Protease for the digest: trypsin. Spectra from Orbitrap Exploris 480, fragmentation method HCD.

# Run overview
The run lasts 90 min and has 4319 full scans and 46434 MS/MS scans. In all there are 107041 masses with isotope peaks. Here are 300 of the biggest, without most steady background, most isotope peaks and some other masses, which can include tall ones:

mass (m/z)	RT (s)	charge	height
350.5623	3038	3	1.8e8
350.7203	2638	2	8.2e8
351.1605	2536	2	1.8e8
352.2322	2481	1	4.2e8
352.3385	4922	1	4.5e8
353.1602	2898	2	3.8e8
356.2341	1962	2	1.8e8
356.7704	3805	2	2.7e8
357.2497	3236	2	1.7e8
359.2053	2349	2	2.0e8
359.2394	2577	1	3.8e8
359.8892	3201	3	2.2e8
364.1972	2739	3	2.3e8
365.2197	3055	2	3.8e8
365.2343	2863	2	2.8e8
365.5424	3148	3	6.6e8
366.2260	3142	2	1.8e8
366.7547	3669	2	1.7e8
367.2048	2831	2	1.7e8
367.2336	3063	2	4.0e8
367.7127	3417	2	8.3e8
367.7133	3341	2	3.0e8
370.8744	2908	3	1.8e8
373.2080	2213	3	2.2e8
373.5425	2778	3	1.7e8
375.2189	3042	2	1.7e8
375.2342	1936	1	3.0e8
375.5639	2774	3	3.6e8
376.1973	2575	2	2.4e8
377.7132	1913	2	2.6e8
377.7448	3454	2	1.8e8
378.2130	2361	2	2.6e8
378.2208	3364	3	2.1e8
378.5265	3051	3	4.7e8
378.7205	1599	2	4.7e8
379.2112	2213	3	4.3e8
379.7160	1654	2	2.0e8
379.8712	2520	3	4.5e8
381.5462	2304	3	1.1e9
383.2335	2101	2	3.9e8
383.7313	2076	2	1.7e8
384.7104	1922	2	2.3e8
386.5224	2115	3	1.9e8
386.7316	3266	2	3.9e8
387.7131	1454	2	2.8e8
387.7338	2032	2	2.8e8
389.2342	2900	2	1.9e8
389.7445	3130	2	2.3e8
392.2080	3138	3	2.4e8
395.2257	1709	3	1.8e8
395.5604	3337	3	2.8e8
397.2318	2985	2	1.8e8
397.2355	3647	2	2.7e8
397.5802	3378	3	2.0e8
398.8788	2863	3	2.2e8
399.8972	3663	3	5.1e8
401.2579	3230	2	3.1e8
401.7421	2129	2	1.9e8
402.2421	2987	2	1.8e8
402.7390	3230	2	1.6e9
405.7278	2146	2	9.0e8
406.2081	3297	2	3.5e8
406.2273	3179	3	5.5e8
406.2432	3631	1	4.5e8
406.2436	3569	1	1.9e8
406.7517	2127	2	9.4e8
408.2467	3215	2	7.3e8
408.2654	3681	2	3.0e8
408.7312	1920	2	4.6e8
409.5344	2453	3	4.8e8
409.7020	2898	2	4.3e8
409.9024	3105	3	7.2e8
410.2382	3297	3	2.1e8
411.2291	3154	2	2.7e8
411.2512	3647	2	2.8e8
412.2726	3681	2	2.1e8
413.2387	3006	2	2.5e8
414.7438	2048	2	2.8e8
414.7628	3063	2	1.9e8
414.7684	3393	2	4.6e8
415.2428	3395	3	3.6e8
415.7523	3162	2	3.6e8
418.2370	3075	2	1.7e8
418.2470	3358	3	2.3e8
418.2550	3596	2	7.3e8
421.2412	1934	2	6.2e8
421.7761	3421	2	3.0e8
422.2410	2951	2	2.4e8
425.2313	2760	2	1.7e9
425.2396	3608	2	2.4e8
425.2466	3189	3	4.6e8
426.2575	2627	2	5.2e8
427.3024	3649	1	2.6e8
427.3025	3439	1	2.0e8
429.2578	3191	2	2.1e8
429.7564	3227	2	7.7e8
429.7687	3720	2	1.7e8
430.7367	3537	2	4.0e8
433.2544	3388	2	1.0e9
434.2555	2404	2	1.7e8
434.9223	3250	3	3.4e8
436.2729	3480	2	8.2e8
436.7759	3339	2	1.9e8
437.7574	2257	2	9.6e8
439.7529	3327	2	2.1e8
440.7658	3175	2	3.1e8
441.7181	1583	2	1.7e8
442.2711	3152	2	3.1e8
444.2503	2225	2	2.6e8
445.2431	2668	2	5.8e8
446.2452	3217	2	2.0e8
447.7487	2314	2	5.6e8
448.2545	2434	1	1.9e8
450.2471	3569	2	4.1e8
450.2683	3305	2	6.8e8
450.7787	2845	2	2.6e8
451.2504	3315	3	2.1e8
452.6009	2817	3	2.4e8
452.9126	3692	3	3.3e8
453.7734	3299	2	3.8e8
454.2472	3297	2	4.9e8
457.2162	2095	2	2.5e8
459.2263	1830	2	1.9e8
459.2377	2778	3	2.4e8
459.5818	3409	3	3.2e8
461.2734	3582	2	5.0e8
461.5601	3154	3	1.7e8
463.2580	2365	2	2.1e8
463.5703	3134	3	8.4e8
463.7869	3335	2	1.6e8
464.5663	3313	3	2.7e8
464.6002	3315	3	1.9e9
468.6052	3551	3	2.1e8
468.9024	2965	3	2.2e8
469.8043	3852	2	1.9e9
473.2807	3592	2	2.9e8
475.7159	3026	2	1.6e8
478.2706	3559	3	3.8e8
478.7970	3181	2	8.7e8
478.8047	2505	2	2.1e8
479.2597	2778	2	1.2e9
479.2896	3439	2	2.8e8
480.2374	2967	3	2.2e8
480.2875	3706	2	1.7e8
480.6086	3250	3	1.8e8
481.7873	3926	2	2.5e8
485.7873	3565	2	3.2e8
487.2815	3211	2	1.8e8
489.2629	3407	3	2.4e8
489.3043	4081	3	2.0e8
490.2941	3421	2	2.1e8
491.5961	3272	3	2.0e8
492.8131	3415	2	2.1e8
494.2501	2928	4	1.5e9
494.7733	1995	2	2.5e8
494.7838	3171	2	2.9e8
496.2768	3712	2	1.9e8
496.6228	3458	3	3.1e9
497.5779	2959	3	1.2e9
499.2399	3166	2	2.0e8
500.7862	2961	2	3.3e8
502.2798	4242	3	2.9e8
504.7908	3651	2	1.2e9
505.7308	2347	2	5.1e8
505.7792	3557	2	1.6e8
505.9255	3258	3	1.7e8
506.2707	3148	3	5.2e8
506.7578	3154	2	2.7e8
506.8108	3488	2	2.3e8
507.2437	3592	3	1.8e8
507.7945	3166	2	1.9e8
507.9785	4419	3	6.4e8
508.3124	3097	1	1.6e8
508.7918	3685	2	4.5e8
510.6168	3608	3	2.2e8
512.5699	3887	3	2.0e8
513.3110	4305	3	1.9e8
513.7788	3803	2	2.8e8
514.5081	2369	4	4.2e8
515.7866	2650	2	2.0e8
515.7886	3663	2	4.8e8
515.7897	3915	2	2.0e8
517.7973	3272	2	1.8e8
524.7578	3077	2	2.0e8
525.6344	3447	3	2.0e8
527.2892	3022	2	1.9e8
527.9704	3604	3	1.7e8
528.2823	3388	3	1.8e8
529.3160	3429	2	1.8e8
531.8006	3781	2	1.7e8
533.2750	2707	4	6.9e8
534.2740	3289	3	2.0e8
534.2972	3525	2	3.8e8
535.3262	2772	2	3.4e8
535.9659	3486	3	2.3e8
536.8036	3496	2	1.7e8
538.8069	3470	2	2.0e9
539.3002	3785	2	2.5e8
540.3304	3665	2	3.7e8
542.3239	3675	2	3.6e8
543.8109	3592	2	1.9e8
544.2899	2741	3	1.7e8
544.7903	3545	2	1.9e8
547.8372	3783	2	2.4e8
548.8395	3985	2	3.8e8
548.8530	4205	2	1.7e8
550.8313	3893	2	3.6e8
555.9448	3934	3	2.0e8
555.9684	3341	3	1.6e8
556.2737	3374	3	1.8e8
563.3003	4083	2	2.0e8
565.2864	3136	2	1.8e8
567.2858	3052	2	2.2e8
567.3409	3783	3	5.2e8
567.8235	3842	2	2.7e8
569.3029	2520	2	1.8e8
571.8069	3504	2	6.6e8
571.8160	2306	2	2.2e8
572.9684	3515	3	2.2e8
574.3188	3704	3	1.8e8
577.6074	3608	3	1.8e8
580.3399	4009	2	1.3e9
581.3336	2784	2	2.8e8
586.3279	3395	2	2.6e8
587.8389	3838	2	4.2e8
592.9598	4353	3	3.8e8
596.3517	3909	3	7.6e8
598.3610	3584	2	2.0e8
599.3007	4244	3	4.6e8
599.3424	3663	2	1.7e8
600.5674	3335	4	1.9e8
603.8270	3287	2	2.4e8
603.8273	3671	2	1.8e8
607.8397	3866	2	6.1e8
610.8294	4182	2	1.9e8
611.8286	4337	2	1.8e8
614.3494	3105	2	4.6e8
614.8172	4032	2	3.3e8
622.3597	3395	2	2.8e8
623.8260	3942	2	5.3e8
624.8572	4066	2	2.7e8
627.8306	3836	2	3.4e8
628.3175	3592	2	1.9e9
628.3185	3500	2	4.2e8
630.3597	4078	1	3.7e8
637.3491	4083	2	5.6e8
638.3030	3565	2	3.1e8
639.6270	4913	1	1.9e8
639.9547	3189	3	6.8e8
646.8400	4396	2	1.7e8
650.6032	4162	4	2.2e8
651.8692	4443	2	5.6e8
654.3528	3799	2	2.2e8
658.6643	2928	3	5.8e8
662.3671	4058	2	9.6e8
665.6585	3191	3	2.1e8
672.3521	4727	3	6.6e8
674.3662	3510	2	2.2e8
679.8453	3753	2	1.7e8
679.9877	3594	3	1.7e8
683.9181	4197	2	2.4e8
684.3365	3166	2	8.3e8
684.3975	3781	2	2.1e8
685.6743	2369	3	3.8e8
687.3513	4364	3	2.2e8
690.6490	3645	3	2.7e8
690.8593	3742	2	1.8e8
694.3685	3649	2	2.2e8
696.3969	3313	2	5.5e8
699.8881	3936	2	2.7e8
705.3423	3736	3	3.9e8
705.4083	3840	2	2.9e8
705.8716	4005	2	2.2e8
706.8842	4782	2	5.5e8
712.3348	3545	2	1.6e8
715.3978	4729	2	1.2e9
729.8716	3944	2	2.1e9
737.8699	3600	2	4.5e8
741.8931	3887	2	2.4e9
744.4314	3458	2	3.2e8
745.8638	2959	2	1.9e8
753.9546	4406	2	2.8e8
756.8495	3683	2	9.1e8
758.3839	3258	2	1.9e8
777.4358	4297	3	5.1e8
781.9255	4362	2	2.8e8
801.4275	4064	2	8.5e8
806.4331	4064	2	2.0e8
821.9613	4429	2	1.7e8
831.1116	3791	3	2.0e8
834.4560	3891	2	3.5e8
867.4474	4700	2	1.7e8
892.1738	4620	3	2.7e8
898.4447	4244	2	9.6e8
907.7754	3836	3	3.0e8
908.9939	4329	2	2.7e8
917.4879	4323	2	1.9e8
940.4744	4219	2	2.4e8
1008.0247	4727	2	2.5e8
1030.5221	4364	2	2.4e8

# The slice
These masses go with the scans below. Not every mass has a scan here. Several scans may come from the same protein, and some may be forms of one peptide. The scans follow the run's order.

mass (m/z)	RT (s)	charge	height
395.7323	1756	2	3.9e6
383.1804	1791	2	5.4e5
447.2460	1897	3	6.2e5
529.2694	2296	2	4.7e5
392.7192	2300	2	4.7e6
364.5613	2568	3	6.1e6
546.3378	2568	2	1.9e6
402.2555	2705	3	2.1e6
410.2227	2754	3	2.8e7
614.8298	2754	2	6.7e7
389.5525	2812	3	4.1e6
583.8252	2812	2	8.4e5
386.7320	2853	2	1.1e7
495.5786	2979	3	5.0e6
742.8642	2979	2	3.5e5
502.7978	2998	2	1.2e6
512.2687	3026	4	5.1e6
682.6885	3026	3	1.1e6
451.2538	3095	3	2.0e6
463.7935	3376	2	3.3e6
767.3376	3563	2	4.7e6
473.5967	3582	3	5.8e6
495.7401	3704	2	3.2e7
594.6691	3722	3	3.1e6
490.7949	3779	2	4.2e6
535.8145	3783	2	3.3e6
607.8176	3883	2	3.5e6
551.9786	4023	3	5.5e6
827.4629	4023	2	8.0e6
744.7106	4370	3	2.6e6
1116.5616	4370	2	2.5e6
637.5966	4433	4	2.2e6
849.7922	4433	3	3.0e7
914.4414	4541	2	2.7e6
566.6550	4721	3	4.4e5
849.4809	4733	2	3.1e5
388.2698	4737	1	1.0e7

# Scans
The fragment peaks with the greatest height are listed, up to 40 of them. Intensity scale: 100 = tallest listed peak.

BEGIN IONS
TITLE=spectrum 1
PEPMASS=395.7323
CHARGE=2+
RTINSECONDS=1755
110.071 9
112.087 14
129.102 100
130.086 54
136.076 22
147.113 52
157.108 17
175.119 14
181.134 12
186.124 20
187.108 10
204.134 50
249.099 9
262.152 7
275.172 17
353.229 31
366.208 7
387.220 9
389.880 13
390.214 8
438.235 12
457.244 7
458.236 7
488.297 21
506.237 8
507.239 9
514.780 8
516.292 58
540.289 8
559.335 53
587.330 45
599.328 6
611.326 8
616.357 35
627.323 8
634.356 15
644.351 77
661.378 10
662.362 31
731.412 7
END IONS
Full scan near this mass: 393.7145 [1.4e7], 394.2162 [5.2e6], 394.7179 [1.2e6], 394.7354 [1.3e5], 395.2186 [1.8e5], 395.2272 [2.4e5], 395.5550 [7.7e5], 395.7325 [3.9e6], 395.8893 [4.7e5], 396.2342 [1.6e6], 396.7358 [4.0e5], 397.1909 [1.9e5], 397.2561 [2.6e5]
Rank 1: RPVYAGK (almost certain)
Peak labels: imm(R-NH3) (112.09); y1-H2O (129.10); y1-NH3 (130.09); imm(Y) (136.08); y1 (147.11); y2-H2O (186.12); y2-NH3 (187.11); y2 (204.13); y3 (275.17); b3 (353.23); parent-NH3²⁺ (387.22); y4 (438.24); a4 (488.30); b4 (516.29); a5 (559.34); b5 (587.33); a6 (616.36); b6-NH3 (627.32); y6 (634.36); b6 (644.35)

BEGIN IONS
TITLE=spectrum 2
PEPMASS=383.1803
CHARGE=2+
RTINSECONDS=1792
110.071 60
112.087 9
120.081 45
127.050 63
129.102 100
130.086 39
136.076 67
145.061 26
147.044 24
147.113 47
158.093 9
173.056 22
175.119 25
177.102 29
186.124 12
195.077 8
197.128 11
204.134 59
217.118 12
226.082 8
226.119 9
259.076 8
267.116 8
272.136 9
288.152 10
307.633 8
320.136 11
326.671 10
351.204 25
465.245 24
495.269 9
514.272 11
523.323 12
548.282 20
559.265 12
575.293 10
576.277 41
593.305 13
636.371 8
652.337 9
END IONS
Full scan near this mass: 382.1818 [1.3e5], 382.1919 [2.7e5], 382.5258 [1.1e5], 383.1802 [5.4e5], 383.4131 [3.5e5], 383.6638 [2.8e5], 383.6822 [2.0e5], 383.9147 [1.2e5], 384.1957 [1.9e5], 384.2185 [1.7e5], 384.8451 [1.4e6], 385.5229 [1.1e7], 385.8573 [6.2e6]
Rank 1: GDQNFGK (almost certain)
Peak labels: imm(F) (120.08); y1-H2O (129.10); y1-NH3 (130.09); a2 (145.06); y1 (147.11); b2 (173.06); y2-H2O (186.12); y2 (204.13); y3 (351.20); y4 (465.25); y5-NH3 (576.28); y5 (593.31)

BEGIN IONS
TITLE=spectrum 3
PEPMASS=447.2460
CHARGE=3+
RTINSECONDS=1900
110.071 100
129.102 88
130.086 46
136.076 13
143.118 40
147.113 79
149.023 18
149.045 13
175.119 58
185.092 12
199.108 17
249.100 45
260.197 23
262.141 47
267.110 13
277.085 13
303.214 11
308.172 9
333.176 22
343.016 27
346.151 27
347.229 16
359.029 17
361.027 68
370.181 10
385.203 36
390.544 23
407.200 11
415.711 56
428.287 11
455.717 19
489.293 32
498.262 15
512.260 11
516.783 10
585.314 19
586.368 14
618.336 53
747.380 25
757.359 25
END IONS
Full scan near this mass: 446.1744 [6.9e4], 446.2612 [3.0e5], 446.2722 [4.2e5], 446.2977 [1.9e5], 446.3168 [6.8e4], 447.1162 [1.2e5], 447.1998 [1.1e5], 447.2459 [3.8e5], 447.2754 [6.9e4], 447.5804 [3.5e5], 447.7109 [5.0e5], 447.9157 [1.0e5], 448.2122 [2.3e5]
Rank 1: AVHELAHQHGIK (highly likely)
Peak labels: imm(H) (110.07); y1-H2O (129.10); y1-NH3 (130.09); a2 (143.12); y1 (147.11); y2 (260.20); b3 (308.17); y10³⁺ (390.54); b9²⁺ (512.26); y9²⁺ (516.78); y10²⁺ (585.31)

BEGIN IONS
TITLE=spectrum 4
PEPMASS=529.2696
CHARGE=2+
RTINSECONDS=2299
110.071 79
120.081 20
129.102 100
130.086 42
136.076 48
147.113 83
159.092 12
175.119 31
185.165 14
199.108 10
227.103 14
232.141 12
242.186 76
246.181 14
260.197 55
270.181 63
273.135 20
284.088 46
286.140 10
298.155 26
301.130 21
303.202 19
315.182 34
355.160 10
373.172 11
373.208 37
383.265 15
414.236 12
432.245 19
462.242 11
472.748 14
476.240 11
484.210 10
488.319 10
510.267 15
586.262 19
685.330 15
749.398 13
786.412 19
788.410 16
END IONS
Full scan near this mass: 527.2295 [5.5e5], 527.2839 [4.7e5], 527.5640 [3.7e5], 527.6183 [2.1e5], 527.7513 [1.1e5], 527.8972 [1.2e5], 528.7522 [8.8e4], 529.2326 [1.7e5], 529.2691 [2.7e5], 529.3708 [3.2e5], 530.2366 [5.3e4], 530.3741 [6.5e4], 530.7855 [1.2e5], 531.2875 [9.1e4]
Rank 1: HYVDAVPEK (almost certain)
Peak labels: imm(H) (110.07); y1-H2O (129.10); y1-NH3 (130.09); imm(Y) (136.08); y1 (147.11); a2 (273.14); int. VDA (286.14); b2 (301.13); y3 (373.21); b5 (586.26); b6 (685.33)

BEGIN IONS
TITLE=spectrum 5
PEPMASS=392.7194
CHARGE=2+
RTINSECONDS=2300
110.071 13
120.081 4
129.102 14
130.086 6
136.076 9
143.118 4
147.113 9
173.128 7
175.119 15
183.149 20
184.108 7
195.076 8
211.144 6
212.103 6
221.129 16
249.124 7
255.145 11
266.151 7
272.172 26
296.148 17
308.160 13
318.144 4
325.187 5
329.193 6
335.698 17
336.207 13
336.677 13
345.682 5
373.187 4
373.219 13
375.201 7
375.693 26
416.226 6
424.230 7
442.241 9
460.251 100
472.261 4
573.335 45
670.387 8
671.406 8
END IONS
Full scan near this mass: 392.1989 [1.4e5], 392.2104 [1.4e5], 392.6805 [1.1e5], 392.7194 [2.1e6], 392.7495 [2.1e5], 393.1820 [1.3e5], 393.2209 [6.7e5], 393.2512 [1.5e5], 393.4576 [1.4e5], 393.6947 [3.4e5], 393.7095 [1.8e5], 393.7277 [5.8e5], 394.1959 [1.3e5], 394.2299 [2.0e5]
Rank 1: NPLDAVR (about even)
Peak labels: y1 (175.12); int. PL-CO (183.15); a2 (184.11); b2-NH3 (195.08); int. PL (211.14); b2 (212.10); b3-NH3 (308.16); b3 (325.19); y6²⁺ (335.70); y4-H2O (442.24); y4 (460.25); y5 (573.34); y6 (670.39)

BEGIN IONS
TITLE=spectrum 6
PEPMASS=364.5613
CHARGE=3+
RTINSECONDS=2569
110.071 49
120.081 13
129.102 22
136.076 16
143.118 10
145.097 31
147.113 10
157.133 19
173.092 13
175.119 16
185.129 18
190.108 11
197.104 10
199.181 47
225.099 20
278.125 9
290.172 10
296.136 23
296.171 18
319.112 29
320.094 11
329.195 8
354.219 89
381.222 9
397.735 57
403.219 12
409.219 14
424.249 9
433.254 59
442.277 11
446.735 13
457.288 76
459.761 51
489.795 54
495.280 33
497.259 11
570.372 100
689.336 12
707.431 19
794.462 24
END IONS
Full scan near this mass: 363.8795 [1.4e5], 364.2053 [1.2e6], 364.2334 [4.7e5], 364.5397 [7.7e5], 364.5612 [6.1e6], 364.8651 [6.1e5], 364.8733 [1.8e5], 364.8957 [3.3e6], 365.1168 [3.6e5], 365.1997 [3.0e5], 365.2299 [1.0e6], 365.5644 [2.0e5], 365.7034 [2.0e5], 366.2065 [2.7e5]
Rank 1: ILASHLGRPK (almost certain)
Peak labels: imm(H) (110.07); y1-H2O (129.10); y1 (147.11); int. LA-CO (157.13); int. LA (185.13); int. SH-CO (197.10); a2 (199.18); int. SH (225.10); int. ASH-H2O (278.13); int. ASH (296.14); y6²⁺ (354.22); y7²⁺ (397.74); int. LASH (409.22); y8-H2O²⁺ (424.25); y8²⁺ (433.25); y4 (457.29); y9²⁺ (489.80); y5 (570.37); y6 (707.43); y7 (794.46)

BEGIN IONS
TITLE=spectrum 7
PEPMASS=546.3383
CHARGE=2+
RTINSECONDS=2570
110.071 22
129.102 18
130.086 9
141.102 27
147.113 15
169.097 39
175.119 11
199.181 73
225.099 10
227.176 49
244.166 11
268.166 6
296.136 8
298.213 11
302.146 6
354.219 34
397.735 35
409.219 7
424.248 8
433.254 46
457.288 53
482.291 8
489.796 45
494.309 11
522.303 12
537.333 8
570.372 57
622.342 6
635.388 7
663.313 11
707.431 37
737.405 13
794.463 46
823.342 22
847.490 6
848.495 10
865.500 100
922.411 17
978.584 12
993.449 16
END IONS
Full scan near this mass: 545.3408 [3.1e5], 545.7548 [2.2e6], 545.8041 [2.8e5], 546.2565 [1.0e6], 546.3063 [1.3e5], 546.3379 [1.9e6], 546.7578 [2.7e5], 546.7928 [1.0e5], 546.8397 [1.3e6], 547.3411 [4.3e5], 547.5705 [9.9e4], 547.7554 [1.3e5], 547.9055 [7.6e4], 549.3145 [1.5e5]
Same neutral mass as scan 6, in a different charge state and at about the same time. Recurring here: scan 6's y4, y5, y6, y6²⁺, y7, y7²⁺, y8²⁺ and y9²⁺.
Rank 1: ILASHLGRPK (almost certain)
Peak labels: imm(H) (110.07); y1-H2O (129.10); y1-NH3 (130.09); y1 (147.11); a2 (199.18); int. SH (225.10); b2 (227.18); y2 (244.17); int. ASH (296.14); b3 (298.21); y6²⁺ (354.22); y7²⁺ (397.74); int. LASH (409.22); y8-H2O²⁺ (424.25); y8²⁺ (433.25); y4 (457.29); y9²⁺ (489.80); a5 (494.31); b5 (522.30); parent-H2O²⁺ (537.33); y5 (570.37); b6 (635.39); y6 (707.43); y7 (794.46); y8-H2O (847.49); y8 (865.50); y9 (978.58)

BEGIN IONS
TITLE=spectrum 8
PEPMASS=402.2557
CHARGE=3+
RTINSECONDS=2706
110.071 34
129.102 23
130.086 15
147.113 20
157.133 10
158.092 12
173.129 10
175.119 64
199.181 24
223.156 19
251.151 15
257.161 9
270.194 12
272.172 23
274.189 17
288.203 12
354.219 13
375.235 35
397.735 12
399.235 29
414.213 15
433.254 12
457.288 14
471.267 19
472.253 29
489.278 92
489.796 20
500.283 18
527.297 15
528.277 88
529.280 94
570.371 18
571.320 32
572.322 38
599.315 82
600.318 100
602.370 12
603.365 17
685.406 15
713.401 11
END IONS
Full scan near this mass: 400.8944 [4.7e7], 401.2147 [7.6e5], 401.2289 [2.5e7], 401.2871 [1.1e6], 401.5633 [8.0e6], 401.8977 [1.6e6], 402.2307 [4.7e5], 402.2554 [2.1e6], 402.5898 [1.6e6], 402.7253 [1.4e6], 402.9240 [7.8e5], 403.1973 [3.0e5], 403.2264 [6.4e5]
Compared with scan 6, this peptide measures about 113.08 Da heavier. Shared peaks include that scan's y1, y4, y5, y6²⁺, y7²⁺, y8²⁺ and y9²⁺.
Rank 1: IILASHLGRPK (almost certain)
Peak labels: imm(H) (110.07); y1-H2O (129.10); y1-NH3 (130.09); y1 (147.11); a2 (199.18); y6²⁺ (354.22); y7²⁺ (397.74); y8²⁺ (433.25); y4 (457.29); y9²⁺ (489.80); y5 (570.37)
Probable co-eluting peptide: RLEEALNTVR, charge 3, m/z 400.89; its peaks: y1 (175.12); b2 (270.19); y2 (274.19); y3 (375.24); b3 (399.24); y4 (489.28); b4 (528.28); b5 (599.32)

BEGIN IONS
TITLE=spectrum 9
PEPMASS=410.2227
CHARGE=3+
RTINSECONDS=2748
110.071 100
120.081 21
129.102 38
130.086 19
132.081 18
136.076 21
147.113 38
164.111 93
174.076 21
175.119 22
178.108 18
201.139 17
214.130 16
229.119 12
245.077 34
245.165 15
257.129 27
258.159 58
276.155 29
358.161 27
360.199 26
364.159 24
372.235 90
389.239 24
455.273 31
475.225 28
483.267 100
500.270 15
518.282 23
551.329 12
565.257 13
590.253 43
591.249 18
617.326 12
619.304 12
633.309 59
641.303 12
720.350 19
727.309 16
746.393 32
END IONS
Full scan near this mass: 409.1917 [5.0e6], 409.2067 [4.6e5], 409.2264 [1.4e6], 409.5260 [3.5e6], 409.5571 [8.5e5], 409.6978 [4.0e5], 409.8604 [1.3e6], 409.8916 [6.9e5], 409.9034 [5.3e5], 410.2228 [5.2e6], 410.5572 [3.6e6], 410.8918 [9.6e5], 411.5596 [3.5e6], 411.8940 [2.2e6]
Rank 1: RTPQLDELEK (almost certain)
Peak labels: y1-H2O (129.10); y1-NH3 (130.09); y1 (147.11); b3²⁺ (178.11); b2 (258.16); y2 (276.16); int. LDE (358.16); y3 (389.24); a4 (455.27); b4 (483.27); y4-H2O (500.27); y4 (518.28); y5 (633.31); y6 (746.39)

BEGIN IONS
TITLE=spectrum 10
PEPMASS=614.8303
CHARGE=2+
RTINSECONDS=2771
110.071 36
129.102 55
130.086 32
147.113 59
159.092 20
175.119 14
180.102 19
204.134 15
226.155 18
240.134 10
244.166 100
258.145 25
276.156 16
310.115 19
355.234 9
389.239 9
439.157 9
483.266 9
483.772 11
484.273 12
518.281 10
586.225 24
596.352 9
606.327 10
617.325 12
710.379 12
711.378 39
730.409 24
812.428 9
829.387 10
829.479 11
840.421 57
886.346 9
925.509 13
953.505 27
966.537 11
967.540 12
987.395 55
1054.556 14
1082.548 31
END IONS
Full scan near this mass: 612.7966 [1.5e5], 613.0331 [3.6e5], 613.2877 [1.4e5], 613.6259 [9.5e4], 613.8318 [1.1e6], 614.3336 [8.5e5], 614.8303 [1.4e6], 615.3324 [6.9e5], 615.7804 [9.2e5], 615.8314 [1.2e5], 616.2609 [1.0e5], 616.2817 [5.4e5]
Same neutral mass as scan 9, in a different charge state and at about the same time. The peaks in common include scan 9's b4, y1, y2, y3 and y4.
Rank 1: RTPQLDELEK (almost certain)
Peak labels: y1-H2O (129.10); y1-NH3 (130.09); y1 (147.11); y2-H2O (258.15); y2 (276.16); y3 (389.24); b4 (483.27); y4 (518.28); b5 (596.35); b6 (711.38); a7 (812.43); b7 (840.42); a8 (925.51); b8 (953.51); a9 (1054.56); b9 (1082.55)
Probable co-eluting peptide: IM[Oxidation]HVIGDLQGK, charge 2, m/z 613.83; its peaks: y2 (204.13); y6 (617.33); y7 (730.41); y8 (829.48); y9 (966.54)

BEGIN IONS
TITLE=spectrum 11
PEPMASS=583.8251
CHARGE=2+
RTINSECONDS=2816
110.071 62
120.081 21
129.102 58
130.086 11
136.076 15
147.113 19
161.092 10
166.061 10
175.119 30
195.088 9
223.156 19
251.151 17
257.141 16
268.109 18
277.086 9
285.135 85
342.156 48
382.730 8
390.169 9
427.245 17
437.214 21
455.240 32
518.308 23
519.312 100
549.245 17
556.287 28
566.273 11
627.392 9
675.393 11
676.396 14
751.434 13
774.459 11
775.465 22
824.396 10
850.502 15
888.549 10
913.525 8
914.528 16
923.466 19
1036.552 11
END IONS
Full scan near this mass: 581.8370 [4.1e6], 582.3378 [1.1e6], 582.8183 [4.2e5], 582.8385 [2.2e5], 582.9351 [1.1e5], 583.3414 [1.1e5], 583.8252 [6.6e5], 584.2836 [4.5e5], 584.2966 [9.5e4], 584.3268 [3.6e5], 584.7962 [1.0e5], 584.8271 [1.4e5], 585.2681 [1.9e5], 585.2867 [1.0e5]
Rank 1: TSQVDFTLKK (highly likely)
Peak labels: imm(F) (120.08); y1-H2O (129.10); y1-NH3 (130.09); y1 (147.11); a2 (161.09); y6 (751.43); y7 (850.50)

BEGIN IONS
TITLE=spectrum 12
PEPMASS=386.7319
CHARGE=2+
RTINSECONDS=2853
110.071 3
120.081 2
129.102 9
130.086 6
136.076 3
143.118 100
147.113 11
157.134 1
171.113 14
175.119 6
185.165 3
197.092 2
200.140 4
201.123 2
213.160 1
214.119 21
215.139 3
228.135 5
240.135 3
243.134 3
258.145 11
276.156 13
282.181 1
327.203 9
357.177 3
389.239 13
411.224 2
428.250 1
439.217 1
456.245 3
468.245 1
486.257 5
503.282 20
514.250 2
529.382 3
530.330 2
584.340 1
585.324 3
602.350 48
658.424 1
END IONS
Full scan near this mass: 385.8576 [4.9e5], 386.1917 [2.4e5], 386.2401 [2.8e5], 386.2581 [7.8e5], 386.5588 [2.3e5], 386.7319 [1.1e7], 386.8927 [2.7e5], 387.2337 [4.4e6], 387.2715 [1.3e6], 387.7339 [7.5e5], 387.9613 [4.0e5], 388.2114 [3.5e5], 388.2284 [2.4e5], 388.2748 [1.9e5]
Rank 1: GIVNLEK (almost certain)
Peak labels: y1-H2O (129.10); y1-NH3 (130.09); a2 (143.12); y1 (147.11); b2 (171.11); int. IV-CO (185.17); int. NL-CO (200.14); int. IV (213.16); int. VN (214.12); int. LE-CO (215.14); int. NL (228.14); int. LE (243.13); y2-H2O (258.15); y2 (276.16); int. IVN (327.20); int. NLE (357.18); y3 (389.24); int. VNLE (456.25); y4-NH3 (486.26); y4 (503.28); y5-H2O (584.34); y5-NH3 (585.32); y5 (602.35)

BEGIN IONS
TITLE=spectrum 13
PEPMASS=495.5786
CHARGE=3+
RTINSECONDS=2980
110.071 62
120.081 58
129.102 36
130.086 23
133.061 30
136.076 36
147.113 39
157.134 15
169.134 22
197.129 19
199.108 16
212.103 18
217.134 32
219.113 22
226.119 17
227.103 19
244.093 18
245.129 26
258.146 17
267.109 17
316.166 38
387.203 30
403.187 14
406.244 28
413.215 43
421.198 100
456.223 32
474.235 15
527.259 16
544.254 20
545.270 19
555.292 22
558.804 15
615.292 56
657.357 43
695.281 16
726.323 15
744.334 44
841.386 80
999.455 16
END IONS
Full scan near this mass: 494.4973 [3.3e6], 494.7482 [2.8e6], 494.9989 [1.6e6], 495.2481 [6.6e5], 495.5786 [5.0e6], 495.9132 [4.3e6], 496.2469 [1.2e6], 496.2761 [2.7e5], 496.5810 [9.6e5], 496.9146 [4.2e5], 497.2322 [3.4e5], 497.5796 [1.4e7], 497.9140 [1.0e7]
Rank 1: VPFAASAPEAMHEK (almost certain)
Peak labels: imm(H) (110.07); imm(F) (120.08); y1-H2O (129.10); y1-NH3 (130.09); y1 (147.11); a2 (169.13); b2 (197.13); int. PE-CO (199.11); int. PF-CO (217.13); int. FA (219.11); int. PE (227.10); int. PF (245.13); y2-H2O (258.15); int. HE (267.11); int. PFA (316.17); int. PFAA (387.20); y3 (413.22); y7²⁺ (421.20); int. PFAAS (474.24); y4 (544.25); int. PFAASA (545.27); b6-H2O (555.29); y5 (615.29); int. PEAMHE (695.28); y6-H2O (726.32); y6 (744.33); y7 (841.39); y9 (999.46)

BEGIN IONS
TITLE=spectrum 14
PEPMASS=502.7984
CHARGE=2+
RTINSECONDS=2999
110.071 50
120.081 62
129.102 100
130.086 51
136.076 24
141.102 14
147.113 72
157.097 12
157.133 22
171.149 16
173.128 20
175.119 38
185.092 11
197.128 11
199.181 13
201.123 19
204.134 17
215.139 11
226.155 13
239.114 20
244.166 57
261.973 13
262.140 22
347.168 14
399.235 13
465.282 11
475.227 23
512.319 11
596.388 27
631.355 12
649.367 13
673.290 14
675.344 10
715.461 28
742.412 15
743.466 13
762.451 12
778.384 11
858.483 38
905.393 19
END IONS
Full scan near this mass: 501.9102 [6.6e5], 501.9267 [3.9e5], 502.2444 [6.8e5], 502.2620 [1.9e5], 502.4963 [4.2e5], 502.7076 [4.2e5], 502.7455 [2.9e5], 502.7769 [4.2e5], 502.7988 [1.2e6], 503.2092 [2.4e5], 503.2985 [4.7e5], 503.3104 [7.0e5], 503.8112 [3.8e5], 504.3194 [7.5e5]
Rank 1: RLIVGGFDK (highly likely)
Peak labels: imm(F) (120.08); y1-H2O (129.10); y1-NH3 (130.09); y1 (147.11); y2 (262.14); b6 (596.39); b8 (858.48)

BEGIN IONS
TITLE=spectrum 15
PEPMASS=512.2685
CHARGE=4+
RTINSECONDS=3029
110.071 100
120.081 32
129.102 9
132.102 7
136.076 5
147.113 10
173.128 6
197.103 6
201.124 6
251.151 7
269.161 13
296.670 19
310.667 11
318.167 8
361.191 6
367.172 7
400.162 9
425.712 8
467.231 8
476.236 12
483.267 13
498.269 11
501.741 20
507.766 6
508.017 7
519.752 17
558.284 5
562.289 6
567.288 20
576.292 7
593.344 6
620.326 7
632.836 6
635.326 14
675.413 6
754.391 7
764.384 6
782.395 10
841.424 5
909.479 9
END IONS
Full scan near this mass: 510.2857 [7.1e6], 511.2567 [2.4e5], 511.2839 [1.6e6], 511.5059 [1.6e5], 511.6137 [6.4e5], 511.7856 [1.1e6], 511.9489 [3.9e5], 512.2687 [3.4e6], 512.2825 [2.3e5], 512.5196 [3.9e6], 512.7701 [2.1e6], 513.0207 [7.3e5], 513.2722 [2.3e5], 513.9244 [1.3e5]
Rank 1: GRPATHTETSILFHTQHL (almost certain)
Peak labels: imm(H) (110.07); imm(F) (120.08); y1 (132.10); int. SI-CO (173.13); b2-NH3 (197.10); int. SI (201.12); y2-H2O (251.15); y2 (269.16); b6²⁺ (310.67); y5²⁺ (318.17); b7²⁺ (361.19); int. HTQ (367.17); b8²⁺ (425.71); b9-H2O²⁺ (467.23); b9²⁺ (476.24); b5 (483.27); y4 (498.27); parent-H2O⁴⁺ (507.77); parent-NH3⁴⁺ (508.02); b10²⁺ (519.75); b11-H2O²⁺ (567.29); b11²⁺ (576.29); b6 (620.33); b12²⁺ (632.84); y5 (635.33); y6-H2O (764.38); y6 (782.40)

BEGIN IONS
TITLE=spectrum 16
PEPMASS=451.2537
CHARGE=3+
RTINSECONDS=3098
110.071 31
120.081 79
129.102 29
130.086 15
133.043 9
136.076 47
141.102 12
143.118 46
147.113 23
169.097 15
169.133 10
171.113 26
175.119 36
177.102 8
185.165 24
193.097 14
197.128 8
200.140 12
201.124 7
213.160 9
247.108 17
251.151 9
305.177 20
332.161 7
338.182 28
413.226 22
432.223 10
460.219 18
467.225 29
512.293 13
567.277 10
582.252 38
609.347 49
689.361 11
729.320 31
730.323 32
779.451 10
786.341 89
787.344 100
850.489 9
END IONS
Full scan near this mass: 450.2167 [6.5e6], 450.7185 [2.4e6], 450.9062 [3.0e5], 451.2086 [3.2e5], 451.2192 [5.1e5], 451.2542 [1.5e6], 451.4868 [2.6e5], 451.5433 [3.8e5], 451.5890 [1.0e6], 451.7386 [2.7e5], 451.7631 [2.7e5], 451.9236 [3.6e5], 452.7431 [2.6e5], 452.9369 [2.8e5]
Rank 1: AVPAYAGIPVTHR (almost certain)
Source protein: uroporphyrinogen-III C-methyltransferase (cobA, A0A857DLD4)
Peak labels: imm(H) (110.07); imm(Y) (136.08); a2 (143.12); b2 (171.11); y1 (175.12); y5²⁺ (305.18); int. PAY (332.16); int. VTH (338.18); y3 (413.23); int. PAYAG (460.22); y4 (512.29); y5 (609.35); y7 (779.45); y8 (850.49)

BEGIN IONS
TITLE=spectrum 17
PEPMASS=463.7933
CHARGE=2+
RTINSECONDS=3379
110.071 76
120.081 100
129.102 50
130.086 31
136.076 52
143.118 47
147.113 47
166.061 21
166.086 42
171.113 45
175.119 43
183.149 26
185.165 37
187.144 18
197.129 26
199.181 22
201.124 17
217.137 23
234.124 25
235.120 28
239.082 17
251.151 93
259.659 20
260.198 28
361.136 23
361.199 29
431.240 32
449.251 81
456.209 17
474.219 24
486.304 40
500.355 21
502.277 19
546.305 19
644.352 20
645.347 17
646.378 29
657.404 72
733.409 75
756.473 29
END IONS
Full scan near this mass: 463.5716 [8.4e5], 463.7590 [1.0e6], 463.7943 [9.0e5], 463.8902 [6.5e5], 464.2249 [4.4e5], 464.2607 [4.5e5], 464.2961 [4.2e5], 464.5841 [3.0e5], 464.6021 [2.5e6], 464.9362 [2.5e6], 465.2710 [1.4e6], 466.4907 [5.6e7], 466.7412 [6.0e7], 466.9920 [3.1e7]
Rank 1: GLVGQIIAR (highly likely)
Peak labels: a2 (143.12); b2 (171.11); y1 (175.12); y6 (657.40); y7 (756.47)
Probable co-eluting peptide: LHPTPISGTDLLK, charge 3, m/z 464.60; its peaks: y1 (147.11); b2 (251.15); y2 (260.20); b4 (449.25); b5 (546.31); y6 (646.38); y7 (733.41)

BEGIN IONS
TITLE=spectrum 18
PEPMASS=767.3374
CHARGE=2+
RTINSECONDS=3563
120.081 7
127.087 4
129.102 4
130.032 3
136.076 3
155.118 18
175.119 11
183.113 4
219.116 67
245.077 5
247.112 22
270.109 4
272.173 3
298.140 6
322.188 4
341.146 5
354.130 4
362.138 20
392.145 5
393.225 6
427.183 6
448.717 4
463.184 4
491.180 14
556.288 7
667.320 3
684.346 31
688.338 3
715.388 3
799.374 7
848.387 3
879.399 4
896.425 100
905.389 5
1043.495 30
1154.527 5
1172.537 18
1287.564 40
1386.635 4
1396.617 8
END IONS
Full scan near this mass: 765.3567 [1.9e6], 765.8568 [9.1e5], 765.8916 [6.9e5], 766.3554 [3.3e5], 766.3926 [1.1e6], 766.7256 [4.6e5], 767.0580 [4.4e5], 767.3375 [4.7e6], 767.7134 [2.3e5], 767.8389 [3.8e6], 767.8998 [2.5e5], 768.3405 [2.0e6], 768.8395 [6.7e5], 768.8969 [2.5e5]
Rank 1: TMEEMTM[Oxidation]EKM[Oxidation]LK (less likely)
Peak labels: y1-H2O (129.10); b3 (362.14); a4 (463.18); b4 (491.18); y8 (1043.50); y9-H2O (1154.53); y9 (1172.54)

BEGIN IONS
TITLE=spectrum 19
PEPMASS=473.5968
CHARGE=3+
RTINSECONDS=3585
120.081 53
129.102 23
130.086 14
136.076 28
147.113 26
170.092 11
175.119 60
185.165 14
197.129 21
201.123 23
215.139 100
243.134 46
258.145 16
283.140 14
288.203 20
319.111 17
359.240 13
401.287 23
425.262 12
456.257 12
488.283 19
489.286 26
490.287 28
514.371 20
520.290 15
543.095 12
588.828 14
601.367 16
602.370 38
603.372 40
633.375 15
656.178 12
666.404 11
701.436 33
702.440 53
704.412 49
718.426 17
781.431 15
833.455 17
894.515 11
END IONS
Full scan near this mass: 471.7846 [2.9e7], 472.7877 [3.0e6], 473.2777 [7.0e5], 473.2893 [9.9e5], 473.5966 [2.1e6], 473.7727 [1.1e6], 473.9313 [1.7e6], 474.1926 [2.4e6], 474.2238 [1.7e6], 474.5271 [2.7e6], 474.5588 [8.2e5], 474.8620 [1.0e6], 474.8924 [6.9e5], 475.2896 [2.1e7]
Rank 1: IEPGQLDQLLHR (almost certain)
Peak labels: y1 (175.12); a2 (215.14); b2 (243.13); int. PGQ (283.14); y3 (425.26); y10²⁺ (588.83); y5 (666.40); y6 (781.43); y7 (894.52)

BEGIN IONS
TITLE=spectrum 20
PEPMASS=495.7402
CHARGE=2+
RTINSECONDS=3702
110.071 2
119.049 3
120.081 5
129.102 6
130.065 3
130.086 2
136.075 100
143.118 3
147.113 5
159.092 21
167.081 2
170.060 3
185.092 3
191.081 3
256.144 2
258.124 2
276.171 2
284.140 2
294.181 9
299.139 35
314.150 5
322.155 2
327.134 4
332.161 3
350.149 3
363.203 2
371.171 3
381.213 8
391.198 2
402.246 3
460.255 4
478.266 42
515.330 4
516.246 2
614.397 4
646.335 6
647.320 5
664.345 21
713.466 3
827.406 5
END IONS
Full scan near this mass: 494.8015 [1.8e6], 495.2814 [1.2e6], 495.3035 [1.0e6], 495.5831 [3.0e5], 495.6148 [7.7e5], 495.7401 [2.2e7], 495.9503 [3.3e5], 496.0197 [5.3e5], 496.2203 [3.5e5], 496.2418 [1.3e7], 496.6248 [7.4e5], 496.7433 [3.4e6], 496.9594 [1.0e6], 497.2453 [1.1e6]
Rank 1: YYWPSFK (almost certain)
Peak labels: imm(F) (120.08); y1-H2O (129.10); y1-NH3 (130.09); imm(Y) (136.08); y1 (147.11); imm(W) (159.09); int. PS-H2O (167.08); int. PS (185.09); int. WP-CO (256.14); y2-H2O (276.17); int. WP (284.14); y2 (294.18); a2 (299.14); int. PSF-H2O (314.15); int. YW-CO (322.16); b2 (327.13); int. PSF (332.16); int. YW (350.15); y3-H2O (363.20); int. WPS (371.17); y3 (381.21); y4-H2O (460.26); y4 (478.27); y5-H2O (646.34); y5-NH3 (647.32); y5 (664.35); y6 (827.41)

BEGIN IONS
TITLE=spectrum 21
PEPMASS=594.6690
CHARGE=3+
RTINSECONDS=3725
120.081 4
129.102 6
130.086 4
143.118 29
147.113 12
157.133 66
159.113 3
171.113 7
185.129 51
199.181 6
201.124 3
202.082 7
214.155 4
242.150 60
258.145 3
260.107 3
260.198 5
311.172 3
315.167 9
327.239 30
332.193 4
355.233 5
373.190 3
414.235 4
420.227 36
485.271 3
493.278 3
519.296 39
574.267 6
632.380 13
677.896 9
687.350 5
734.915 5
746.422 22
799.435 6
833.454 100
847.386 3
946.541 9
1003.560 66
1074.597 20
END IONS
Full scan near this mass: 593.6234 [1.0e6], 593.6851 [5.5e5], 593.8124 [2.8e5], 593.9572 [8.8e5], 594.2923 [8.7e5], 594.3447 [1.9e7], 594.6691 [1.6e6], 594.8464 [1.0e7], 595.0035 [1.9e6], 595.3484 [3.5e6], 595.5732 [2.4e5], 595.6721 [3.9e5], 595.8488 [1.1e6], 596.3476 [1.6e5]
Rank 1: ALENPERPFVAIIGGAK (highly likely)
Peak labels: imm(F) (120.08); y1-H2O (129.10); y1-NH3 (130.09); y1 (147.11); a2 (157.13); b2 (185.13); y2-NH3 (201.12); y3-NH3 (258.15); y4-NH3 (315.17); y4 (332.19); y13²⁺ (677.90); y14²⁺ (734.92); y15²⁺ (799.44)
Probable co-eluting peptide: LAGISNIVC[Carbamidomethyl]IK, charge 2, m/z 594.35; its peaks: b3 (242.15); y2 (260.20); b4 (355.23); y3 (420.23); y4 (519.30); y5 (632.38); y6 (746.42); y7 (833.45); y8 (946.54); y9 (1003.56); y10 (1074.60)

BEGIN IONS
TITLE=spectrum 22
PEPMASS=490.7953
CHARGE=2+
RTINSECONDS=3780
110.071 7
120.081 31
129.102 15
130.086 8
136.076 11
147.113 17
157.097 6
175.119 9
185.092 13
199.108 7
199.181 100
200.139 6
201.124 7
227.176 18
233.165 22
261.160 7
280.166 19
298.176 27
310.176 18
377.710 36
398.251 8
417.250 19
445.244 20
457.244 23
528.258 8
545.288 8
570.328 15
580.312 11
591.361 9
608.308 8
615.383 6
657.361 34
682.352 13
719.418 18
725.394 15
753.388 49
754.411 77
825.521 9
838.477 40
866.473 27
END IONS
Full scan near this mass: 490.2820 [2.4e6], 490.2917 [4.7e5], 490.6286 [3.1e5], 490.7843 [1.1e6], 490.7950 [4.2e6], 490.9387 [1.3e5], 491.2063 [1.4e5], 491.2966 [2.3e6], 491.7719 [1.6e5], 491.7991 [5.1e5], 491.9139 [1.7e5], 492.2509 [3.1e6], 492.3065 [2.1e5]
Rank 1: IIPSLFYK (almost certain)
Peak labels: imm(F) (120.08); y1-H2O (129.10); y1-NH3 (130.09); imm(Y) (136.08); y1 (147.11); int. PS-CO (157.10); int. PS (185.09); a2 (199.18); int. SL (201.12); b2 (227.18); int. LF-CO (233.17); int. LF (261.16); int. IPS-H2O (280.17); int. IPS (298.18); y2 (310.18); y6²⁺ (377.71); int. PSLF (445.24); y3 (457.24); y4 (570.33); int. PSLFY (608.31); y5 (657.36); y6 (754.41)

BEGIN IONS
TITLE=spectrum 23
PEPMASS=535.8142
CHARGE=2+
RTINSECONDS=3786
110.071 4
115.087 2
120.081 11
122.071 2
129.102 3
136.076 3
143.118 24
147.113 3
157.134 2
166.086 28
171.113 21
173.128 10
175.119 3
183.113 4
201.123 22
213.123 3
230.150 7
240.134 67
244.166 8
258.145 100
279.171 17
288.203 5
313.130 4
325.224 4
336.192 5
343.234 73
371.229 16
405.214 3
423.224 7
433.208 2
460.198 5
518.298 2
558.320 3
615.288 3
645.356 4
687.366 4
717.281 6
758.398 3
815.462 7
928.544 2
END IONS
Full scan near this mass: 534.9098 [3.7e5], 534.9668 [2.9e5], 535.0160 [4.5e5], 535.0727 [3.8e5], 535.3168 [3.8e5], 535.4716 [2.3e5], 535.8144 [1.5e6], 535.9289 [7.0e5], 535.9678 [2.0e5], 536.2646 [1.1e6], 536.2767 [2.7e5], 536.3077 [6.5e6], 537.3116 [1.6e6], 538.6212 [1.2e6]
Rank 1: AALGLIEDIR (highly likely)
Peak labels: a2 (115.09); y1 (175.12); y2 (288.20); y5 (645.36); y7 (815.46); y8 (928.54)

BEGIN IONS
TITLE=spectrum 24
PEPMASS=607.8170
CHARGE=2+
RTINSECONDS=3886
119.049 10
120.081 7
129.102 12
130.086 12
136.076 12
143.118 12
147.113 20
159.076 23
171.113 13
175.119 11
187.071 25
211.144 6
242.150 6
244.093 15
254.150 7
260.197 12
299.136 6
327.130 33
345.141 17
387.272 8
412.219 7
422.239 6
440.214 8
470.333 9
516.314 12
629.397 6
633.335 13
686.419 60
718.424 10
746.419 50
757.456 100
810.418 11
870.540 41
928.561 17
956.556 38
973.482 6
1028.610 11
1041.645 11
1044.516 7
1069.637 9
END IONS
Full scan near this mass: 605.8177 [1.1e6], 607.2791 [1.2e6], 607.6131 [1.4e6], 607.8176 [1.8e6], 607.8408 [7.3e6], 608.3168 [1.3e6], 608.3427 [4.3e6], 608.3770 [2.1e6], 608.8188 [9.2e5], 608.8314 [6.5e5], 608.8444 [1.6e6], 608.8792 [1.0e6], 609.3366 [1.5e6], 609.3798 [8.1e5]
Rank 1: VAAYYMDILR (highly likely)
Peak labels: imm(Y) (136.08); a2 (143.12); b2 (171.11); y1 (175.12); b3 (242.15); y4 (516.31); y6 (810.42); y7 (973.48); y8 (1044.52)
Probable co-eluting peptide: DAGTIAGLEVLR, charge 2, m/z 607.84; its peaks: b2 (187.07); b3 (244.09); b4 (345.14); y3 (387.27); y5 (629.40); y6 (686.42); y7 (757.46); y8 (870.54); y10 (1028.61)

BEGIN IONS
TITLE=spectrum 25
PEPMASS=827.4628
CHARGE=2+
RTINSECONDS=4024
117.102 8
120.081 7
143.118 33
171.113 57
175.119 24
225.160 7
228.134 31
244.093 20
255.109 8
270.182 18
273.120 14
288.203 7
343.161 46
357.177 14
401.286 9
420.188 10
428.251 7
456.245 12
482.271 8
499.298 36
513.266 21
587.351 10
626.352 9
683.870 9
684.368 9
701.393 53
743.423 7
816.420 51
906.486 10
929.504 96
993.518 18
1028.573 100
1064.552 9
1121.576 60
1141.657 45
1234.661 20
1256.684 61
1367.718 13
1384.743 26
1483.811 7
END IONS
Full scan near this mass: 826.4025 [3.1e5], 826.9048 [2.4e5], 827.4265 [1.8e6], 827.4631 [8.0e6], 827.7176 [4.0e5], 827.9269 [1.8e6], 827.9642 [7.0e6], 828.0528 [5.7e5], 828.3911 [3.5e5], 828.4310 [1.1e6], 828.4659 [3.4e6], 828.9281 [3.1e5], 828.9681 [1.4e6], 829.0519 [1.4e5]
Rank 1: AVVQDIVLDNGELLR (almost certain)
Peak labels: a2 (143.12); b2 (171.11); y1 (175.12); int. VQ (228.13); int. QD (244.09); b3 (270.18); y2 (288.20); int. VQD (343.16); int. QDI (357.18); y3 (401.29); int. VQDI (456.25); b5 (513.27); y5 (587.35); b6 (626.35); y12-H2O²⁺ (683.87); y6-NH3 (684.37); y6 (701.39); y7 (816.42); y8 (929.50); y9 (1028.57); y10 (1141.66); y11 (1256.68); y12-NH3 (1367.72); y12 (1384.74); y13 (1483.81)
Probable co-eluting peptide: GSQFIGASYMIPNIR, charge 2, m/z 827.43; its peaks: b3 (273.12); b4 (420.19); y4 (499.30); y6 (743.42); y7 (906.49); y8 (993.52); y9 (1064.55); y10 (1121.58); y11 (1234.66)

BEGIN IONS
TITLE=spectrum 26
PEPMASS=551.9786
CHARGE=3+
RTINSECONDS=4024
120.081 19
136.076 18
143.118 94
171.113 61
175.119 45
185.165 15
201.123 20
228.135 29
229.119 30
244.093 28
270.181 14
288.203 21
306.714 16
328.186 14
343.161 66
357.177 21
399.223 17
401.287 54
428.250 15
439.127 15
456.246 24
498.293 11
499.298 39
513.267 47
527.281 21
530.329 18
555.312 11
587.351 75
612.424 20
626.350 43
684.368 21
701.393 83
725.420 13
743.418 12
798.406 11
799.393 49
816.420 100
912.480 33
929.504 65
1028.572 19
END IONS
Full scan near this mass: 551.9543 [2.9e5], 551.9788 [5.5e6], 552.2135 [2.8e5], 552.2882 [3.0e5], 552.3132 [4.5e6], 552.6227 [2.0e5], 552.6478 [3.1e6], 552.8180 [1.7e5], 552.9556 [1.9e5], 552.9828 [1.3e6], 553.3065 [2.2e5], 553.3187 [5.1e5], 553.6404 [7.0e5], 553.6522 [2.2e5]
The same neutral mass as scan 25, in a different charge state and at about the same time. Shared peaks include that scan's y1, y2, y3, y5, y6, y7, y8 and y9.
Rank 1: AVVQDIVLDNGELLR (almost certain)
Peak labels: a2 (143.12); b2 (171.11); y1 (175.12); int. DI-CO (201.12); int. VQ (228.14); int. DI (229.12); int. QD (244.09); b3 (270.18); y2 (288.20); int. DIV (328.19); int. VQD (343.16); int. QDI (357.18); y3 (401.29); y8-H2O²⁺ (456.25); b5 (513.27); y4 (530.33); y5 (587.35); b6 (626.35); y6-NH3 (684.37); y6 (701.39); b7 (725.42); y7-H2O (798.41); y7-NH3 (799.39); y7 (816.42); y8-NH3 (912.48); y8 (929.50); y9 (1028.57)

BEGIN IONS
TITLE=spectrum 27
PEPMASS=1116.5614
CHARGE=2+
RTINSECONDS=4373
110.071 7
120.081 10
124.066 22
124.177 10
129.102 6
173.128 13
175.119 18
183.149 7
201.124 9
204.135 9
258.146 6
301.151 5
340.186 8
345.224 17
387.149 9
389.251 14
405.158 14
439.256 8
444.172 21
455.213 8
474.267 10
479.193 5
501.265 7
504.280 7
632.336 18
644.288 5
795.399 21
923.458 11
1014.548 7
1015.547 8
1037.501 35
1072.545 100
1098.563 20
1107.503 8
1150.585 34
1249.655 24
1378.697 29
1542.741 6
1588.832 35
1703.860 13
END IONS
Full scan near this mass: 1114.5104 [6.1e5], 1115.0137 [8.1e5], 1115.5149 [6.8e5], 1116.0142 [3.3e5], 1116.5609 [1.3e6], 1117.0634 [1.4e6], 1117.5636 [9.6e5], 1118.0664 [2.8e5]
Rank 1: SLGNGVDPIEVINQYGADTLR isolated at M+1 (highly likely)
Source protein: Valine--tRNA ligase (valS, A0A857DKL6)
Peak labels: a2 (173.13); y1 (175.12); b2 (201.12); b3 (258.15); int. PIE (340.19); y3 (389.25); int. PIEV (439.26); int. DPIE (455.21); y4 (504.28); y6 (632.34); y7 (795.40); y8 (923.46); y9 (1037.50); y20²⁺ (1072.55); y10 (1150.59); y11 (1249.66); y12 (1378.70); y14 (1588.83); y15 (1703.86)

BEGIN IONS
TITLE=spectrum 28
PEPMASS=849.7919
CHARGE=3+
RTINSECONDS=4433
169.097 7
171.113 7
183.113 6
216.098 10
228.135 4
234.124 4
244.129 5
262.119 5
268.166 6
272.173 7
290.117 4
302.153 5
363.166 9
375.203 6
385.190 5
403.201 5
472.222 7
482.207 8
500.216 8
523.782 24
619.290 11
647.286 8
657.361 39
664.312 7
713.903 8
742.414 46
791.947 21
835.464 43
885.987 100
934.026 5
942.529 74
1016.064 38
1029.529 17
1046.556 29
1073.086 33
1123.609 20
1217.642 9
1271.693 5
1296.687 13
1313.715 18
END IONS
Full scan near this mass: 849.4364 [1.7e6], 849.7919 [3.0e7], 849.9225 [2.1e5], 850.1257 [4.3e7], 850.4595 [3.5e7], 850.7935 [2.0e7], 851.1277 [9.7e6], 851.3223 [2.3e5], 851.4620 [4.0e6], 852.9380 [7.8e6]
Rank 1: LGMTNFLTSVGLPAVPQMVYRPR (almost certain)
Peak labels: int. PA (169.10); b2 (171.11); int. TN (216.10); int. NF-CO (234.12); int. SVG (244.13); int. NF (262.12); int. GLP (268.17); y2 (272.17); int. GMT (290.12); b3 (302.15); int. TNF (363.17); a4 (375.20); b4-H2O (385.19); b4 (403.20); b5-NH3 (500.22); y8²⁺ (523.78); int. PQMVY (619.29); b6-NH3 (647.29); y11²⁺ (657.36); b6 (664.31); y12²⁺ (713.90); y13²⁺ (742.41); y14²⁺ (791.95); y15²⁺ (835.46); y16²⁺ (885.99); y17²⁺ (942.53); y18²⁺ (1016.06); y8-NH3 (1029.53); y8 (1046.56); y19²⁺ (1073.09); y20²⁺ (1123.61); y22²⁺ (1217.64); y11-NH3 (1296.69); y11 (1313.72)

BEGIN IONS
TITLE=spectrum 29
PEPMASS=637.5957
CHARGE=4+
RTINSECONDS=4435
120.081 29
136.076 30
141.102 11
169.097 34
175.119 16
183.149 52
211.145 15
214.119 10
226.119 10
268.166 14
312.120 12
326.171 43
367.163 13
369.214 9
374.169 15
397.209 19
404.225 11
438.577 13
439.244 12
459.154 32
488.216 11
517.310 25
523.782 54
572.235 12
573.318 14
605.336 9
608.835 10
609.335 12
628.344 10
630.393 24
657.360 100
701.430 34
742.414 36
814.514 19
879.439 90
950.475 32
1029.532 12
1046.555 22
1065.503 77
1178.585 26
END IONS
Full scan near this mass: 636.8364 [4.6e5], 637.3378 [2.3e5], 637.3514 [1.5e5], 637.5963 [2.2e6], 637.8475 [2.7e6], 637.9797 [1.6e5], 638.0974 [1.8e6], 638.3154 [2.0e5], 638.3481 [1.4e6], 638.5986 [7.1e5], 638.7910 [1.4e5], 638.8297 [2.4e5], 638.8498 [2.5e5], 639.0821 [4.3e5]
Same neutral mass as scan 28, in a different charge state and at about the same time. Recurring here: that scan's y8, y8²⁺, y11²⁺ and y13²⁺.
Rank 1: LGMTNFLTSVGLPAVPQMVYRPR (highly likely)
Peak labels: imm(F) (120.08); imm(Y) (136.08); y1 (175.12); int. GLP (268.17); y11³⁺ (438.58); y8²⁺ (523.78); y9²⁺ (573.32); y10²⁺ (608.84); y10²⁺+i (609.34); y11²⁺ (657.36); y13²⁺ (742.41); y8-NH3 (1029.53); y8 (1046.56)

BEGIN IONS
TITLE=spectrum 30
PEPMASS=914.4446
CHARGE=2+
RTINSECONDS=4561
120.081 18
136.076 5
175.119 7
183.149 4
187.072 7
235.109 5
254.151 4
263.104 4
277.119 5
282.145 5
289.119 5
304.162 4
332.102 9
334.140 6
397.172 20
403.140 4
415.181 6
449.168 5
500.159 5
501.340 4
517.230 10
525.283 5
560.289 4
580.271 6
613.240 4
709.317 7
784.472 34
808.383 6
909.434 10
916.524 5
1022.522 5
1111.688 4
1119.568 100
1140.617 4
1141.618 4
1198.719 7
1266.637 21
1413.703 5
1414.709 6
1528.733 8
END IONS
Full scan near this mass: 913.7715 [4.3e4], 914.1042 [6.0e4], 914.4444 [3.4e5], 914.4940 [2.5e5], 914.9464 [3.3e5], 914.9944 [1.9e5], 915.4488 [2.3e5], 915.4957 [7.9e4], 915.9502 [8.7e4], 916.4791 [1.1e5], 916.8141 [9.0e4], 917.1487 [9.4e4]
Rank 1: EGIDFFPLTVEFEER (almost certain)
Peak labels: imm(F) (120.08); y1 (175.12); b2 (187.07); int. DF-CO (235.11); int. DF (263.10); int. EF (277.12); b3-H2O (282.15); y2 (304.16); b4-H2O (397.17); b4 (415.18); y9²⁺ (560.29); y4 (580.27); b6 (709.32); y6 (808.38); y7 (909.43); y8 (1022.52); b10 (1119.57); y10 (1266.64); y11 (1413.70); y11+i (1414.71); y12 (1528.73)

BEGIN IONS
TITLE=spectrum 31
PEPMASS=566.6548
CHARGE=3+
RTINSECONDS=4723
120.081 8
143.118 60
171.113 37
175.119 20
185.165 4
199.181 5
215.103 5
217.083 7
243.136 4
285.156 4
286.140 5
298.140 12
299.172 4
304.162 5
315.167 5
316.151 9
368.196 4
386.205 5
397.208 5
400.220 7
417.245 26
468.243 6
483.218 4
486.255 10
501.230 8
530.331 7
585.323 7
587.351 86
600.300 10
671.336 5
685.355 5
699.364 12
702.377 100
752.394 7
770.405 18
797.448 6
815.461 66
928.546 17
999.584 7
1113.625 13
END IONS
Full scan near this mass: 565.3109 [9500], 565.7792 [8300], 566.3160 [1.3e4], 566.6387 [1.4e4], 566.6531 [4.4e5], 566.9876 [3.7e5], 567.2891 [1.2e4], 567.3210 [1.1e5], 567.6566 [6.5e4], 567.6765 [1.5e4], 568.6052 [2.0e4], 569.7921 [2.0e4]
Rank 1: AVVDTVNALIDGILER (almost certain)
Peak labels: a2 (143.12); b2 (171.11); y1 (175.12); int. VD (215.10); int. DT (217.08); int. LE (243.14); int. VNA (285.16); int. IDG (286.14); int. VDT-H2O (298.14); int. NAL (299.17); y2 (304.16); int. TVN (315.17); int. VDT (316.15); int. TVNA (386.21); y3-NH3 (400.22); y3 (417.25); b5-H2O (468.24); b5 (486.26); y4 (530.33); b6 (585.32); y5 (587.35); y6-NH3 (685.36); b7 (699.36); y6 (702.38); b8-H2O (752.39); b8 (770.41); y7-H2O (797.45); y7 (815.46); y8 (928.55); y9 (999.58); y10 (1113.63)

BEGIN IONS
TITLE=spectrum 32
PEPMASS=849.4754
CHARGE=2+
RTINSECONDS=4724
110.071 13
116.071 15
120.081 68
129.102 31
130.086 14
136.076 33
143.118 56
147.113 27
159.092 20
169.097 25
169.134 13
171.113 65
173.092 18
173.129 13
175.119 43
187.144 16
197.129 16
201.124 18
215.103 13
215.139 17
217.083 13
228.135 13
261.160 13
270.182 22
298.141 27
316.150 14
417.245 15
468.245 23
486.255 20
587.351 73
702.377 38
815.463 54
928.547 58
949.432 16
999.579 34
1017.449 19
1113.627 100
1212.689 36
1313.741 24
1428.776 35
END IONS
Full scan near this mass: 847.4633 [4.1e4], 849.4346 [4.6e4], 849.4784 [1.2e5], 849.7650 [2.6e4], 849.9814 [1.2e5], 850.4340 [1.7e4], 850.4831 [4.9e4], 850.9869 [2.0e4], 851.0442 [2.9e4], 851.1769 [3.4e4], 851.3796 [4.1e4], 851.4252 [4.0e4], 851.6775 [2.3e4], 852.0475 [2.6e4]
The same neutral mass as scan 31, at another charge and at about the same time. The peaks in common include that scan's y1, y3, y5, y6, y7, y8, y9 and y10.
Rank 1: AVVDTVNALIDGILER (almost certain)
Peak labels: a2 (143.12); b2 (171.11); int. TV-CO (173.13); y1 (175.12); int. TV (201.12); int. VD (215.10); int. DT (217.08); b3 (270.18); int. VDT-H2O (298.14); int. VDT (316.15); y3 (417.25); b5-H2O (468.25); b5 (486.26); y5 (587.35); y6 (702.38); y7 (815.46); y8 (928.55); y9 (999.58); y10 (1113.63); y11 (1212.69); y12 (1313.74); y13 (1428.78)

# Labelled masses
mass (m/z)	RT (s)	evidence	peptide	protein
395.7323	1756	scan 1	RPVYAGK	-
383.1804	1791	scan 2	GDQNFGK	-
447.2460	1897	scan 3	AVHELAHQHGIK	-
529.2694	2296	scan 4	HYVDAVPEK	-
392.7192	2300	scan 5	NPLDAVR (uncertain)	-
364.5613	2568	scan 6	ILASHLGRPK	-
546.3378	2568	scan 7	ILASHLGRPK	-
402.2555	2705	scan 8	IILASHLGRPK	-
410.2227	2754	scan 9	RTPQLDELEK	-
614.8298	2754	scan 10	RTPQLDELEK	-
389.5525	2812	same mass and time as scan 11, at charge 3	TSQVDFTLKK	-
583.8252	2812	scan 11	TSQVDFTLKK	-
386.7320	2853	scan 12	GIVNLEK	-
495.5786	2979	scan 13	VPFAASAPEAMHEK	-
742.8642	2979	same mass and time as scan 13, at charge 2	VPFAASAPEAMHEK	-
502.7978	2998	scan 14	RLIVGGFDK	-
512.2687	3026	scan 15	GRPATHTETSILFHTQHL	-
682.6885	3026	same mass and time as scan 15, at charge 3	GRPATHTETSILFHTQHL	-
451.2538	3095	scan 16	AVPAYAGIPVTHR	cobA
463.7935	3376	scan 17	GLVGQIIAR	-
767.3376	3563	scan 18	TMEEMTM[Oxidation]EKM[Oxidation]LK (only a guess)	-
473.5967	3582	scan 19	IEPGQLDQLLHR	-
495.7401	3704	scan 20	YYWPSFK	-
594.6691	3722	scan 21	ALENPERPFVAIIGGAK	-
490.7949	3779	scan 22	IIPSLFYK	-
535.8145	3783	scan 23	AALGLIEDIR	-
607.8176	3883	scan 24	VAAYYMDILR	-
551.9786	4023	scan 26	AVVQDIVLDNGELLR	-
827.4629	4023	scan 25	AVVQDIVLDNGELLR	-
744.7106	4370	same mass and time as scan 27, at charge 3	SLGNGVDPIEVINQYGADTLR isolated at M+1	valS
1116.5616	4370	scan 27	SLGNGVDPIEVINQYGADTLR isolated at M+1	valS
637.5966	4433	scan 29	LGMTNFLTSVGLPAVPQMVYRPR	-
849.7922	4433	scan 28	LGMTNFLTSVGLPAVPQMVYRPR	-
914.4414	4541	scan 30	EGIDFFPLTVEFEER	-
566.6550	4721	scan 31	AVVDTVNALIDGILER	-
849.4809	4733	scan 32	AVVDTVNALIDGILER	-
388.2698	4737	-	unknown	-